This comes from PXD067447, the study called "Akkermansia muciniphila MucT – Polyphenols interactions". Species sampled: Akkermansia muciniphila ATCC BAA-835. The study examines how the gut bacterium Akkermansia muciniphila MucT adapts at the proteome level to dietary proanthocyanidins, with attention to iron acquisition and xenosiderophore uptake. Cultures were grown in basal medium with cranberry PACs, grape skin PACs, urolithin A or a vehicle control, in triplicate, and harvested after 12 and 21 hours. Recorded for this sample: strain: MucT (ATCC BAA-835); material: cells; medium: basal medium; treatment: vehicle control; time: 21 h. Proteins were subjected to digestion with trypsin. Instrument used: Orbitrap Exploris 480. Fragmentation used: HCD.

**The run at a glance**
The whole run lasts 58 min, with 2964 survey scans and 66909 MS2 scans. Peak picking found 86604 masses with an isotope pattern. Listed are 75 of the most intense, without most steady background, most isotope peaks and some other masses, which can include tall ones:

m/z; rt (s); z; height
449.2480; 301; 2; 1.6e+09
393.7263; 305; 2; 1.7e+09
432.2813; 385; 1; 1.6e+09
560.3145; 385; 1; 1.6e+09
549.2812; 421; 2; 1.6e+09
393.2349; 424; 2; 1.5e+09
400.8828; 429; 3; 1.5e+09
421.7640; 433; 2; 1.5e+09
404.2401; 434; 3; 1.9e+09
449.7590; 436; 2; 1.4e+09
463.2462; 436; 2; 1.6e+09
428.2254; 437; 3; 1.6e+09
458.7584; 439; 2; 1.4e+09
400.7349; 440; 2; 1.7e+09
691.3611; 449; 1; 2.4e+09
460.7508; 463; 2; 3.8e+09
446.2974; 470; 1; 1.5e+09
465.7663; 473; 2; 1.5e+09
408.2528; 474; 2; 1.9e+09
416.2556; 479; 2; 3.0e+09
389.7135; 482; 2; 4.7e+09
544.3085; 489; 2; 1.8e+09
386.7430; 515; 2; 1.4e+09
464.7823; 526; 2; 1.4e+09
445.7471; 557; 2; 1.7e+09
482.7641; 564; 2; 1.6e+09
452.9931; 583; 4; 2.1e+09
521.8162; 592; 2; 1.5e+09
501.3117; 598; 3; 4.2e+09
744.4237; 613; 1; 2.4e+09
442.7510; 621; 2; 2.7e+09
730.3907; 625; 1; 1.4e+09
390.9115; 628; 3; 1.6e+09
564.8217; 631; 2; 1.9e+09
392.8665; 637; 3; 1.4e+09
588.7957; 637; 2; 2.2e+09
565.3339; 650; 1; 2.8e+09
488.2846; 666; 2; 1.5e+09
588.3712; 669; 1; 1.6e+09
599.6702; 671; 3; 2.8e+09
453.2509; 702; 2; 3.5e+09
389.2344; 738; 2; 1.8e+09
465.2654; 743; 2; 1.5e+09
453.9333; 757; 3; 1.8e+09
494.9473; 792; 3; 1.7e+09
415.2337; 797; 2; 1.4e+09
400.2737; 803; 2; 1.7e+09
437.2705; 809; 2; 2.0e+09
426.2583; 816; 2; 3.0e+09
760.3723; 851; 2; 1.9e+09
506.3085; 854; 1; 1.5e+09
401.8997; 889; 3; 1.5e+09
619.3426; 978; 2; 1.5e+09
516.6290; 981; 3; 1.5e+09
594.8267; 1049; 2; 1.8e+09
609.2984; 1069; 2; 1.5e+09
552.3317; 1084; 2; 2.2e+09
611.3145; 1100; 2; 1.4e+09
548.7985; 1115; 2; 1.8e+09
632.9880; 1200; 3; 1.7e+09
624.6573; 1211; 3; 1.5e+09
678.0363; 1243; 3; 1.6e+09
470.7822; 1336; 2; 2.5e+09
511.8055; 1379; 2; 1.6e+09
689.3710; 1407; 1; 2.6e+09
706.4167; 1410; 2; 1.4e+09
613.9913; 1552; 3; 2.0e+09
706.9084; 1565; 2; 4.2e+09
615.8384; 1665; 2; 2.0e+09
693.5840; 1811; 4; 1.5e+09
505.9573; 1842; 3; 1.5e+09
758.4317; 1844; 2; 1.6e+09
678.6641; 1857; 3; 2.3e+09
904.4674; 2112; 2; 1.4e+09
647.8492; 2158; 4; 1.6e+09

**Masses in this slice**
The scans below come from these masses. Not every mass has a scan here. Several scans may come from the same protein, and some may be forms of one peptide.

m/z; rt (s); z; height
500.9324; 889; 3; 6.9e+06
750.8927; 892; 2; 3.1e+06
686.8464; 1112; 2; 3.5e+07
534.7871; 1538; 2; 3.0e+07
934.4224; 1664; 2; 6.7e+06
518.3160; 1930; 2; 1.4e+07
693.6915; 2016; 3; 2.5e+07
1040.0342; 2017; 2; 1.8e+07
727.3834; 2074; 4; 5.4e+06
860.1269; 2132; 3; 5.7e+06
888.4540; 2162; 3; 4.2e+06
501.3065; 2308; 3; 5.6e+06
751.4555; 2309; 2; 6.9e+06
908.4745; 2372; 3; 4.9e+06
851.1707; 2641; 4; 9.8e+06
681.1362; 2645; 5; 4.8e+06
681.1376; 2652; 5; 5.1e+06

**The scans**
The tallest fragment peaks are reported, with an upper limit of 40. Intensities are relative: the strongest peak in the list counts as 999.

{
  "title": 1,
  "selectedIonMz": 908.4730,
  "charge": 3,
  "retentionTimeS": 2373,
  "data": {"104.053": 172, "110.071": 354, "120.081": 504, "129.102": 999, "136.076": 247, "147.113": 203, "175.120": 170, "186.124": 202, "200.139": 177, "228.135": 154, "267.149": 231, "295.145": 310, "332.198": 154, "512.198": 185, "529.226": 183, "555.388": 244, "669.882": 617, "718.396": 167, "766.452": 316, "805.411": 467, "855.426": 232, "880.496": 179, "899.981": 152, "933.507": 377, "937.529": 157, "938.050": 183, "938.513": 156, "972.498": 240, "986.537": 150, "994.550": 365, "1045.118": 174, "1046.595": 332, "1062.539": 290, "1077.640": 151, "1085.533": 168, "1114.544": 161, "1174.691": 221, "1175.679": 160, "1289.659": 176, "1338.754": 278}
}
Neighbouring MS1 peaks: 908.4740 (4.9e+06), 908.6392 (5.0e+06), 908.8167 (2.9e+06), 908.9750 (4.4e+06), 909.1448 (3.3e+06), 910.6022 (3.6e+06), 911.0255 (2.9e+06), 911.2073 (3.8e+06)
Call: KGSVLFWDEPEMNLNASHLPVLVK
Conf.: 0.90
Source protein: Putative ATP-binding protein (Amuc_0350, B2UMY3)
Assignments: 104.053 is immonium M, 110.071 is immonium H, 120.081 is immonium F, 129.102 is y1-H2O, 147.113 is y1, 186.124 is b2, 555.388 is y5, 1062.539 is b9, 1077.640 is y10, 1289.659 is y23-NH3 2+

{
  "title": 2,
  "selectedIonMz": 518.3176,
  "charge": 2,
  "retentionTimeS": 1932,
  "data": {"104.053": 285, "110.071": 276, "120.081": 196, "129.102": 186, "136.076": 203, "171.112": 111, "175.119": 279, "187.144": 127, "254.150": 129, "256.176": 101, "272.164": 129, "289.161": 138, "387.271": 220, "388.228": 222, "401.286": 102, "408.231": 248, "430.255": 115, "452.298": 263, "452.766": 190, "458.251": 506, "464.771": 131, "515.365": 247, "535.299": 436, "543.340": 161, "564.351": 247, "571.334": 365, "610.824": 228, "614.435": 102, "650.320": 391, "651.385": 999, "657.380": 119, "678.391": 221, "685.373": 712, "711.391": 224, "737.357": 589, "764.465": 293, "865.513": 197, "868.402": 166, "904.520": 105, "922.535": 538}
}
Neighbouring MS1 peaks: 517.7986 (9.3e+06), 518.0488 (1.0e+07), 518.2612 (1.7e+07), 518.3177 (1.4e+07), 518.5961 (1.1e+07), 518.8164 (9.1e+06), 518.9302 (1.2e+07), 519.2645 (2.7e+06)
Call: LGTLSYLIR
Conf.: 0.90
Source protein: Putative ATP-binding protein (Amuc_0350, B2UMY3)
Assignments: 136.076 is immonium Y, 171.112 is b2, 175.119 is y1, 254.150 is b3-H2O, 272.164 is b3, 401.286 is y3, 452.766 is y8-H2O 2+, 564.351 is y4, 651.385 is y5, 764.465 is y6, 865.513 is y7, 904.520 is y8-H2O, 922.535 is y8
Looks chimeric with: RGPFLNMSDFVNR, 3+, precursor 518.26. Ions: 289.161 is y2, 388.228 is y3, 458.251 is b4, 535.299 is y4, 571.334 is b5, 685.373 is b6, 737.357 is y6, 868.402 is y7

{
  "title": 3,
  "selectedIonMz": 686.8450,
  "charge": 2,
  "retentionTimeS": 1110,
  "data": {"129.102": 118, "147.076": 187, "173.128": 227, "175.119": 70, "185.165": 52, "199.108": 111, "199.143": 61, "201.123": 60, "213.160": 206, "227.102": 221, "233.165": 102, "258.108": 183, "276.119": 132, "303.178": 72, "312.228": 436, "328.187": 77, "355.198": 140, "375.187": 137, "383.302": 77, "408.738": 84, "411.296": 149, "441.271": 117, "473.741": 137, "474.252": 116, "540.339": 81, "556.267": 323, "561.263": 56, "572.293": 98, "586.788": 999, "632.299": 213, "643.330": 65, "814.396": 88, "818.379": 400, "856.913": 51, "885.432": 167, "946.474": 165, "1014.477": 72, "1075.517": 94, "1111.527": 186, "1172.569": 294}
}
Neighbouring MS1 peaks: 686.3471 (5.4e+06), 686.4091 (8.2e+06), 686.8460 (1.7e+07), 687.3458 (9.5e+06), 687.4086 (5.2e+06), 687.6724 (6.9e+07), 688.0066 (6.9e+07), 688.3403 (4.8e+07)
Call: SLPEKWAEEQR
Conf.: 0.99
Source protein: Putative ATP-binding protein (Amuc_0350, B2UMY3)
Assignments: 173.128 is a2, 175.119 is y1, 199.108 is int. PE-CO, 201.123 is b2, 227.102 is int. PE, 258.108 is int. EQ, 303.178 is y2, 355.198 is int. PEK, 473.741 is y7 2+, 561.263 is y4, 586.788 is y9 2+, 632.299 is y5, 643.330 is y10 2+, 818.379 is y6, 946.474 is y7, 1075.517 is y8, 1172.569 is y9

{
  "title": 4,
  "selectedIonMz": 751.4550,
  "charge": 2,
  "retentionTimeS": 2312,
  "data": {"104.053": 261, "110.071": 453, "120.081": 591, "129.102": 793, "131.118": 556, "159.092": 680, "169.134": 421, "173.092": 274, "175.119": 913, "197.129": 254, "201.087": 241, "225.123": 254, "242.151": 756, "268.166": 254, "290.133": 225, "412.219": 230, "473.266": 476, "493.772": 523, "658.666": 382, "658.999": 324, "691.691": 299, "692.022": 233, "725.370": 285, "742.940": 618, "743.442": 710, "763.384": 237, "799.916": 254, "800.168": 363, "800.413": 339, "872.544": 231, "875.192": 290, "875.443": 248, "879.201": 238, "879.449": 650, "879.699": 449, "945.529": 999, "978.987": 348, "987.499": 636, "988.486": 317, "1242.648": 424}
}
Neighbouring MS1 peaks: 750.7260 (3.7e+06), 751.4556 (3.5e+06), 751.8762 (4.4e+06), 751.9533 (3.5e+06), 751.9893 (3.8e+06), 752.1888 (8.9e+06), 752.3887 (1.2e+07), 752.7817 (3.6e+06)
Call: RFLNVPVVFLAAR
Conf.: 0.60
Source protein: Putative ATP-binding protein (Amuc_0350, B2UMY3), if the peptide is right
Assignments: 120.081 is immonium F, 175.119 is y1, 742.940 is p-NH3 2+, 743.442 is p-NH3 2+ iso1, 872.544 is y8

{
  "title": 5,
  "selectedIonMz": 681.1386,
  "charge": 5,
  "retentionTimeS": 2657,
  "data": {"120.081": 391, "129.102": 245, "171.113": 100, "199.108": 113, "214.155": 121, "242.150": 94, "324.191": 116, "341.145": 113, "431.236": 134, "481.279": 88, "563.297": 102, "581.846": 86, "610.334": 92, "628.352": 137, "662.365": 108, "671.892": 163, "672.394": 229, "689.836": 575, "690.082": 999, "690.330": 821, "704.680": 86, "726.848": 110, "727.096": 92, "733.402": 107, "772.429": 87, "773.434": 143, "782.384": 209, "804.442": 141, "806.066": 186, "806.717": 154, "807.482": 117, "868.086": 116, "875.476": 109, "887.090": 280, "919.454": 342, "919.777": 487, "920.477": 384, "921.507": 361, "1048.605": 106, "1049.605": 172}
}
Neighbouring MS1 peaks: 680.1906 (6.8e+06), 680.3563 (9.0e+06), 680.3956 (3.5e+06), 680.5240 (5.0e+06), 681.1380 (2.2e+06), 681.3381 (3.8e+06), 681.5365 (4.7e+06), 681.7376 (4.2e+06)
Call: QLVASFPGGEASFMETMREKMQAAAAVMKER
Conf.: 0.90
Source protein: DUF302 domain-containing protein (Amuc_1196, B2URD6)
Assignments: 120.081 is immonium F, 214.155 is a2, 242.150 is b2, 324.191 is b3-NH3, 341.145 is int. PGGE, 481.279 is b5-H2O, 563.297 is y4, 628.352 is b6-H2O, 662.365 is y5, 733.402 is y6, 782.384 is y20 3+, 804.442 is y7, 806.066 is y21 3+, 868.086 is y23 3+, 875.476 is y8, 887.090 is y24 3+, 919.454 is y25 3+

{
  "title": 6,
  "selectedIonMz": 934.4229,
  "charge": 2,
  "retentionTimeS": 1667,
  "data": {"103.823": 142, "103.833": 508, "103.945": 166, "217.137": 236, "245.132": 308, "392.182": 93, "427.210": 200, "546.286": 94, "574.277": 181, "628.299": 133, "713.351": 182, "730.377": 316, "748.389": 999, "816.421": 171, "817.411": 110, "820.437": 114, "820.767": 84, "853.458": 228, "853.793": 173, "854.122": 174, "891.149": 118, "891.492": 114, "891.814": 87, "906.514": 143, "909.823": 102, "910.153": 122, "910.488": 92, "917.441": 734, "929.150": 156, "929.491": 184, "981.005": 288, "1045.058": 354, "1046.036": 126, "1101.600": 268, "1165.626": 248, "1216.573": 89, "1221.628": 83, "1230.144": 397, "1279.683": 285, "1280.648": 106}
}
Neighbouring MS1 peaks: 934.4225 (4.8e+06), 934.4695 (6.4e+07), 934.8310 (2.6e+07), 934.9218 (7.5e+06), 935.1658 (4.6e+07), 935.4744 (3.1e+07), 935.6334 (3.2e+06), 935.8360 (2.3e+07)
Call: YLDMEAEAEPISTDAGR
Conf.: 0.60
Source protein: Putative ATP-binding protein (Amuc_0350, B2UMY3), if the peptide is right
Assignments: 392.182 is b3, 816.421 is y8, 1216.573 is y12

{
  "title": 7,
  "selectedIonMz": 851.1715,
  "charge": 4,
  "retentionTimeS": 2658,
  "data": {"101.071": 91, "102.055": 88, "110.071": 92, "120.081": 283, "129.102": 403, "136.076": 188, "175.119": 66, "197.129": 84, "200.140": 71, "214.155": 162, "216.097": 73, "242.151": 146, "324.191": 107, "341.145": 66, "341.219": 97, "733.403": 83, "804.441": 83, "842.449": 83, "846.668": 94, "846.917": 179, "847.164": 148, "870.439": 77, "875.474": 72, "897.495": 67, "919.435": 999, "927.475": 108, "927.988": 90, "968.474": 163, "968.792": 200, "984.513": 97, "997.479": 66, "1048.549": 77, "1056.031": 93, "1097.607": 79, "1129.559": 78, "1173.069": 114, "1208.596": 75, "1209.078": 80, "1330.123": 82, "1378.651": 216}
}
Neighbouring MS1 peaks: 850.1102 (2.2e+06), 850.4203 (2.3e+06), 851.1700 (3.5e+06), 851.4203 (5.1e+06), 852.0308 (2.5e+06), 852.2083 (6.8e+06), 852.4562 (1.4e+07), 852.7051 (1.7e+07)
Same neutral mass as scan 5, at another charge and at about the same time. Recurring here: scan 5's b2, y6, y7, y8 and y25 3+.
Call: QLVASFPGGEASFMETMREKMQAAAAVMKER
Conf.: 0.90
Source protein: DUF302 domain-containing protein (Amuc_1196, B2URD6)
Assignments: 101.071 is a1, 102.055 is immonium E, 120.081 is immonium F, 175.119 is y1, 214.155 is a2, 242.151 is b2, 324.191 is b3-NH3, 341.145 is int. PGGE, 341.219 is b3, 733.403 is y6, 804.441 is y7, 846.668 is p-H2O 4+, 846.917 is p-NH3 4+, 847.164 is p-NH3 4+ iso1, 875.474 is y8, 919.435 is y25 3+, 968.474 is y26 3+, 997.479 is y27 3+, 1056.031 is y18 2+, 1129.559 is y19 2+, 1173.069 is y20 2+, 1208.596 is y21 2+, 1330.123 is y24 2+, 1378.651 is y25 2+

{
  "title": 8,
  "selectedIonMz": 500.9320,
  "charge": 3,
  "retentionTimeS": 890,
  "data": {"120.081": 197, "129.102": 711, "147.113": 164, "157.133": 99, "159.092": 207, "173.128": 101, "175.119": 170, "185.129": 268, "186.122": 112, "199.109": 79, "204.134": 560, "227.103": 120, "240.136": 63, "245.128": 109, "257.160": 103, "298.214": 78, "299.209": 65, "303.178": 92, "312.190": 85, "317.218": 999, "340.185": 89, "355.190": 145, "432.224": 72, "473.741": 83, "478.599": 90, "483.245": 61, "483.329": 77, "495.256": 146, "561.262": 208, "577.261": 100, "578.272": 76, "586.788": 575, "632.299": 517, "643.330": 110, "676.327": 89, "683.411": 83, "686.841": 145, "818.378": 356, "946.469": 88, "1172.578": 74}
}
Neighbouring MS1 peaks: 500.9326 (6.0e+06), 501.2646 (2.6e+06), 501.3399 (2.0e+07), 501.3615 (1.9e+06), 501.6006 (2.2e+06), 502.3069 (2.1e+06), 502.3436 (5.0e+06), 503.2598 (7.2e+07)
Compared with scan 3, this peptide measures about 128.10 Da heavier. Recurring here: scan 3's y4, y5, y6, y7, y7 2+, y9, y9 2+ and y10 2+.
Call: KSLPEKWAEEQR
Conf.: 0.99
Source protein: Putative ATP-binding protein (Amuc_0350, B2UMY3)
Assignments: 159.092 is immonium W, 175.119 is y1, 199.109 is b2-NH3, 227.103 is int. PE, 303.178 is y2, 312.190 is b3-NH3, 340.185 is int. LPE, 432.224 is y3, 473.741 is y7 2+, 495.256 is p-NH3 3+, 561.262 is y4, 578.272 is y9-NH3 2+, 586.788 is y9 2+, 632.299 is y5, 643.330 is y10 2+, 683.411 is b6, 686.841 is y11 2+, 818.378 is y6, 946.469 is y7, 1172.578 is y9

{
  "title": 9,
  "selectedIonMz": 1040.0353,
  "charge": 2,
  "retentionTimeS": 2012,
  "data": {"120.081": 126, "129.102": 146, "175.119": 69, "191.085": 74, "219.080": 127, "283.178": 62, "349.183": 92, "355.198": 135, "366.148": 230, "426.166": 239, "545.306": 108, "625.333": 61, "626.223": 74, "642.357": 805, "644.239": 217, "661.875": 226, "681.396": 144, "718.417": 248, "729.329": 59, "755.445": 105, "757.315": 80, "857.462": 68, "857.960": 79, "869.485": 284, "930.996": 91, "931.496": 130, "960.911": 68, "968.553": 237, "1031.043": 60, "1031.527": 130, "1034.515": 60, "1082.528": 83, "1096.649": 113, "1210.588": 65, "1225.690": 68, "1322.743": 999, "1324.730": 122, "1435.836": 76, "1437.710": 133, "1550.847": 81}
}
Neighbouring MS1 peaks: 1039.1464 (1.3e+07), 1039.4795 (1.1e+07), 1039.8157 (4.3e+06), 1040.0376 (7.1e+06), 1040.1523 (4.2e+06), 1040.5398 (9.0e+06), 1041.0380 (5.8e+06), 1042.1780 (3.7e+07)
Call: SMFYDLPEKVNLPPVSSR
Conf.: 0.99
Source protein: DUF302 domain-containing protein (Amuc_1196, B2URD6)
Assignments: 120.081 is immonium F, 175.119 is y1, 191.085 is a2, 219.080 is b2, 349.183 is y3, 355.198 is int. PEK, 366.148 is b3, 426.166 is int. FYD, 545.306 is y5, 625.333 is y6-NH3, 626.223 is b5-H2O, 642.357 is y6, 644.239 is b5, 661.875 is y12 2+, 681.396 is int. PEKVNL, 718.417 is y13 2+, 755.445 is y7, 857.462 is y15 2+, 857.960 is y15 2+ iso1, 869.485 is y8, 930.996 is y16 2+, 931.496 is y16 2+ iso1, 968.553 is y9, 1031.527 is p-NH3 2+, 1096.649 is y10, 1210.588 is b10, 1225.690 is y11, 1322.743 is y12, 1435.836 is y13, 1437.710 is b12, 1550.847 is y14

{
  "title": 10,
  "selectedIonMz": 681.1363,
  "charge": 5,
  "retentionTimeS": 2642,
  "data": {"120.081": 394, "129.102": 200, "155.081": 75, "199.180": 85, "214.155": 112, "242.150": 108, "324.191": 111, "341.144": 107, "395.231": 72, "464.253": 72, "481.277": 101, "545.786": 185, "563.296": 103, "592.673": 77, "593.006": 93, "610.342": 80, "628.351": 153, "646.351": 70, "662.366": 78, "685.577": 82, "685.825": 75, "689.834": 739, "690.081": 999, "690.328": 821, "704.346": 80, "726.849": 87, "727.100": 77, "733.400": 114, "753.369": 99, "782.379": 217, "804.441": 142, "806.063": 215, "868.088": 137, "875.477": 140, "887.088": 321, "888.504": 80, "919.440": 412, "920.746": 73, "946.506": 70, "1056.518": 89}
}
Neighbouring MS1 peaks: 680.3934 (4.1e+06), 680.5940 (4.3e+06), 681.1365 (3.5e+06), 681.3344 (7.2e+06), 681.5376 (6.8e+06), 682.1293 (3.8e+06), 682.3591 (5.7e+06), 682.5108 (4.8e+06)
Same precursor as scan 5 and at about the same time. Shared peaks include scan 5's y6, y7, y8, y20 3+, y21 3+, y23 3+, y24 3+ and y25 3+.
Call: QLVASFPGGEASFMETMREKMQAAAAVMKER
Conf.: 0.90
Source protein: DUF302 domain-containing protein (Amuc_1196, B2URD6)
Assignments: 120.081 is immonium F, 155.081 is int. PG, 214.155 is a2, 242.150 is b2, 324.191 is b3-NH3, 341.144 is int. PGGE, 395.231 is b4-NH3, 481.277 is b5-H2O, 563.296 is y4, 628.351 is b6-H2O, 646.351 is b6, 662.366 is y5, 704.346 is y18 3+, 733.400 is y6, 753.369 is y19 3+, 782.379 is y20 3+, 804.441 is y7, 806.063 is y21 3+, 868.088 is y23 3+, 875.477 is y8, 887.088 is y24 3+, 919.440 is y25 3+, 946.506 is y9

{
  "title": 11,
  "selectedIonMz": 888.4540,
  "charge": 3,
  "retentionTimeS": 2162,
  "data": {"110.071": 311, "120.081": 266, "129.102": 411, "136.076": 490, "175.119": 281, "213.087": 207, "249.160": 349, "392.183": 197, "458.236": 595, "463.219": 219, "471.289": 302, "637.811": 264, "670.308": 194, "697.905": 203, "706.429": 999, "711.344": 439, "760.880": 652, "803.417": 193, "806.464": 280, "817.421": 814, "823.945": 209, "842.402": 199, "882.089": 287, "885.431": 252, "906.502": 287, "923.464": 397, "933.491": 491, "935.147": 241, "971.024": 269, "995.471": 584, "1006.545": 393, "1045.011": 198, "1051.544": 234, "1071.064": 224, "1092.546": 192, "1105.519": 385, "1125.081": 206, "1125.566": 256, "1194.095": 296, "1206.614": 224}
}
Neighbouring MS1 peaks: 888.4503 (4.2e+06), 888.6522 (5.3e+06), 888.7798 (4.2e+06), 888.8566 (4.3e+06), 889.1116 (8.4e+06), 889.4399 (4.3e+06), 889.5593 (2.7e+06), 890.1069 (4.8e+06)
Call: YLDMEAEAEPISTDAGRVVARLEK
Conf.: 0.90
Source protein: Putative ATP-binding protein (Amuc_0350, B2UMY3)
Assignments: 129.102 is y1-H2O, 136.076 is immonium Y, 249.160 is a2, 392.183 is b3, 806.464 is y15 2+, 906.502 is y17 2+, 971.024 is y18 2+, 1006.545 is y19 2+, 1071.064 is y20 2+, 1194.095 is y22 2+

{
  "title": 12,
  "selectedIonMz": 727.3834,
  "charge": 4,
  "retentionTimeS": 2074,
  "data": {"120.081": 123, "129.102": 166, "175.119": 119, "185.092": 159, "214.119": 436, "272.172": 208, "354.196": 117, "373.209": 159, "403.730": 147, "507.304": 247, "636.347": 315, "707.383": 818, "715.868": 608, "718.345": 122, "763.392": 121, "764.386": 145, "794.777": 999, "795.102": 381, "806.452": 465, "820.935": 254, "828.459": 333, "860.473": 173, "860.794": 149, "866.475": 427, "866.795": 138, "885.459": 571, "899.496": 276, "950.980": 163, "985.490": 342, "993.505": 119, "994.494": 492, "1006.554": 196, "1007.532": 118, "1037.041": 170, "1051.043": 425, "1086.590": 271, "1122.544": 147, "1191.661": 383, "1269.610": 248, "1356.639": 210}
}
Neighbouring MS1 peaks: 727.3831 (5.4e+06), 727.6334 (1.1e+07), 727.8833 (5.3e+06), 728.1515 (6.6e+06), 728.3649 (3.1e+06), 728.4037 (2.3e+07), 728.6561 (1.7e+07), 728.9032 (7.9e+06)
Call: DGRFFLQRPGQQPIEMSLVAEGFKR
Conf.: 0.99
Source protein: Putative ATP-binding protein (Amuc_0350, B2UMY3)
Assignments: 120.081 is immonium F, 175.119 is y1, 354.196 is y6 2+, 403.730 is y7 2+, 507.304 is y4, 636.347 is y5, 707.383 is y6, 715.868 is b12 2+, 806.452 is y7, 820.935 is b14 2+, 885.459 is b15 2+, 950.980 is b16 2+, 985.490 is b17-H2O 2+, 994.494 is b17 2+, 1051.043 is b18 2+

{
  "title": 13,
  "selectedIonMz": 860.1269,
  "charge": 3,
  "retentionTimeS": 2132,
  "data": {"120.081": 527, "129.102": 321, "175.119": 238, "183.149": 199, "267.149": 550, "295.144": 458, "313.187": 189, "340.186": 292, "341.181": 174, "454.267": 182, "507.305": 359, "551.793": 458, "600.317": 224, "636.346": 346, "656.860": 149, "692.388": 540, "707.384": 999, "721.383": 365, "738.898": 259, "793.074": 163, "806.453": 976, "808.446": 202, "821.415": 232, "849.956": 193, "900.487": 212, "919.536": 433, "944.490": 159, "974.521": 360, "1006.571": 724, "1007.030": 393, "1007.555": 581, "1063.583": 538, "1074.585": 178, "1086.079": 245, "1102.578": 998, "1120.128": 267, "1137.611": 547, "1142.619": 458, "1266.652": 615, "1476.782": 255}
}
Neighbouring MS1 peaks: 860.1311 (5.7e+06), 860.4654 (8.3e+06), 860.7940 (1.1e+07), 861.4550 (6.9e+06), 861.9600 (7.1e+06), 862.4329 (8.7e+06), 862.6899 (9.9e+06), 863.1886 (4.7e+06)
Relative to scan 12, the neutral mass is about 328.15 Da lighter. Shared peaks include that scan's y1, y4, y5, y6 and y7. Shifted by that mass, divided by the ion's charge: that scan's b12 2+ to 551.793 (b9 2+ here), b14 2+ to 656.860 (b11 2+ here), b15 2+ to 721.383 (b12 2+ here).
Call: FFLQRPGQQPIEMSLVAEGFKR
Conf.: 0.99
Source protein: Putative ATP-binding protein (Amuc_0350, B2UMY3)
Assignments: 120.081 is immonium F, 175.119 is y1, 267.149 is a2, 295.144 is b2, 340.186 is int. PIE, 507.305 is y4, 551.793 is b9 2+, 600.317 is b10 2+, 636.346 is y5, 656.860 is b11 2+, 692.388 is b5, 707.384 is y6, 721.383 is b12 2+, 738.898 is y13 2+, 806.453 is y7, 821.415 is b14-H2O 2+, 919.536 is y8, 974.521 is b8, 1006.571 is y9, 1074.585 is a9, 1086.079 is y19 2+, 1102.578 is b9, 1137.611 is y10, 1142.619 is y20 2+, 1266.652 is y11, 1476.782 is y13

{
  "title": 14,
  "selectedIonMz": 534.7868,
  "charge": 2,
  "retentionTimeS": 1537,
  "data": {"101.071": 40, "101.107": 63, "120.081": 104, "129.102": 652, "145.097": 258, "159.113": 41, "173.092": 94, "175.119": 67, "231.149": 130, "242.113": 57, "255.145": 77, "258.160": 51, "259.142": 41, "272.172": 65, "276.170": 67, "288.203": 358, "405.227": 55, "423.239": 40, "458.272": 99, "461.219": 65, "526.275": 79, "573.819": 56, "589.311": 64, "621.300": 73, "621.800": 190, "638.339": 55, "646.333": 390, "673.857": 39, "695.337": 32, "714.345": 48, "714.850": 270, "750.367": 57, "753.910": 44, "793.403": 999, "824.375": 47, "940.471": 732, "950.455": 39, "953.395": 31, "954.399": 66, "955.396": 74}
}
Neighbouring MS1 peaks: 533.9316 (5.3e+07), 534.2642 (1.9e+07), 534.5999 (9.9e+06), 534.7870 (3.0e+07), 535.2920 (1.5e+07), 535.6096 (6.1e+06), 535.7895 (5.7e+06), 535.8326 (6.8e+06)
Call: KFFGMSVPR
Conf.: 0.99
Source protein: Putative ATP-binding protein (Amuc_0350, B2UMY3)
Assignments: 101.107 is a1, 120.081 is immonium F, 175.119 is y1, 255.145 is y2-NH3, 258.160 is b2-H2O, 259.142 is b2-NH3, 272.172 is y2, 276.170 is b2, 405.227 is b3-H2O, 423.239 is b3, 458.272 is y4, 526.275 is p-NH3 2+, 589.311 is y5, 646.333 is y6, 793.403 is y7, 940.471 is y8

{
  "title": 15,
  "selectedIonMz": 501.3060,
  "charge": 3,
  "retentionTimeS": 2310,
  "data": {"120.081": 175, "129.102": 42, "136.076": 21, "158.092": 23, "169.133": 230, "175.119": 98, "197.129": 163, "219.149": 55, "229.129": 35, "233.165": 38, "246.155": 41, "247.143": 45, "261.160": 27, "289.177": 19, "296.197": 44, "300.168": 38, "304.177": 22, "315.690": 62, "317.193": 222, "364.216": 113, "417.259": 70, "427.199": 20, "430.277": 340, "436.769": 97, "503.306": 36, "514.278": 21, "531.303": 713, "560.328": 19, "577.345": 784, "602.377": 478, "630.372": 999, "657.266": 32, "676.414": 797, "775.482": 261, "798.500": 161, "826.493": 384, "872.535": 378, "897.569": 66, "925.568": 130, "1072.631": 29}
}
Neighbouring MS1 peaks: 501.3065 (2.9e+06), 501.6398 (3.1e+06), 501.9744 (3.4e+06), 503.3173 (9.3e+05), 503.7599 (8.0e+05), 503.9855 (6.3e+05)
Call: RFLNVPVVFLAAR
Conf.: 0.99
Source protein: Putative ATP-binding protein (Amuc_0350, B2UMY3)
Assignments: 120.081 is immonium F, 158.092 is y1-NH3, 169.133 is int. VP-CO, 175.119 is y1, 197.129 is int. VP, 219.149 is int. VF-CO, 229.129 is y2-NH3, 233.165 is int. FL-CO, 246.155 is y2, 247.143 is int. VF, 261.160 is int. FL, 289.177 is y5 2+, 296.197 is int. VPV, 300.168 is y3-NH3, 304.177 is b2, 315.690 is b5 2+, 317.193 is y3, 364.216 is b6 2+, 417.259 is b3, 430.277 is y4, 436.769 is y8 2+, 503.306 is a4, 514.278 is b4-NH3, 531.303 is b4, 577.345 is y5, 602.377 is a5, 630.372 is b5, 676.414 is y6, 775.482 is y7, 798.500 is a7, 826.493 is b7, 872.535 is y8, 897.569 is a8, 925.568 is b8, 1072.631 is b9

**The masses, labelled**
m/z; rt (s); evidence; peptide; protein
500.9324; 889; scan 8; KSLPEKWAEEQR; Putative ATP-binding protein (B2UMY3)
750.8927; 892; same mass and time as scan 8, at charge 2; KSLPEKWAEEQR; Putative ATP-binding protein (B2UMY3)
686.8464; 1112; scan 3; SLPEKWAEEQR; Putative ATP-binding protein (B2UMY3)
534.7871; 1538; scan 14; KFFGMSVPR; Putative ATP-binding protein (B2UMY3)
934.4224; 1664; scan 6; YLDMEAEAEPISTDAGR (uncertain); Putative ATP-binding protein (B2UMY3), if the peptide is right
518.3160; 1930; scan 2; LGTLSYLIR; Putative ATP-binding protein (B2UMY3)
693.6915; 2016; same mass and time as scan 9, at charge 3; SMFYDLPEKVNLPPVSSR; DUF302 domain-containing protein (B2URD6)
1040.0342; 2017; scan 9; SMFYDLPEKVNLPPVSSR; DUF302 domain-containing protein (B2URD6)
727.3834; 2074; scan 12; DGRFFLQRPGQQPIEMSLVAEGFKR; Putative ATP-binding protein (B2UMY3)
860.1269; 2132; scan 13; FFLQRPGQQPIEMSLVAEGFKR; Putative ATP-binding protein (B2UMY3)
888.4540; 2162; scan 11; YLDMEAEAEPISTDAGRVVARLEK; Putative ATP-binding protein (B2UMY3)
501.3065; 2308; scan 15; RFLNVPVVFLAAR; Putative ATP-binding protein (B2UMY3)
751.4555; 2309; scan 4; RFLNVPVVFLAAR (uncertain); Putative ATP-binding protein (B2UMY3), if the peptide is right
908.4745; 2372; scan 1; KGSVLFWDEPEMNLNASHLPVLVK; Putative ATP-binding protein (B2UMY3)
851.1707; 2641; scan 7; QLVASFPGGEASFMETMREKMQAAAAVMKER; DUF302 domain-containing protein (B2URD6)
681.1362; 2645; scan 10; QLVASFPGGEASFMETMREKMQAAAAVMKER; DUF302 domain-containing protein (B2URD6)
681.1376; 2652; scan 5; QLVASFPGGEASFMETMREKMQAAAAVMKER; DUF302 domain-containing protein (B2URD6)

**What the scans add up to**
- Scans 1, 2, 3, 8, 11, 12, 13, 14 and 15: 9 peptides of Putative ATP-binding protein (Amuc_0350, B2UMY3). These scans cover residues 56-67, 133-145, 175-198, 208-241, 247-270 and 310-318 of its 358 residues. Scans 4 and 6 may belong here too.
- Scans 5, 7, 9 and 10: 2 peptides of DUF302 domain-containing protein (Amuc_1196, B2URD6). These scans cover residues 56-86 and 165-182 of its 188 residues.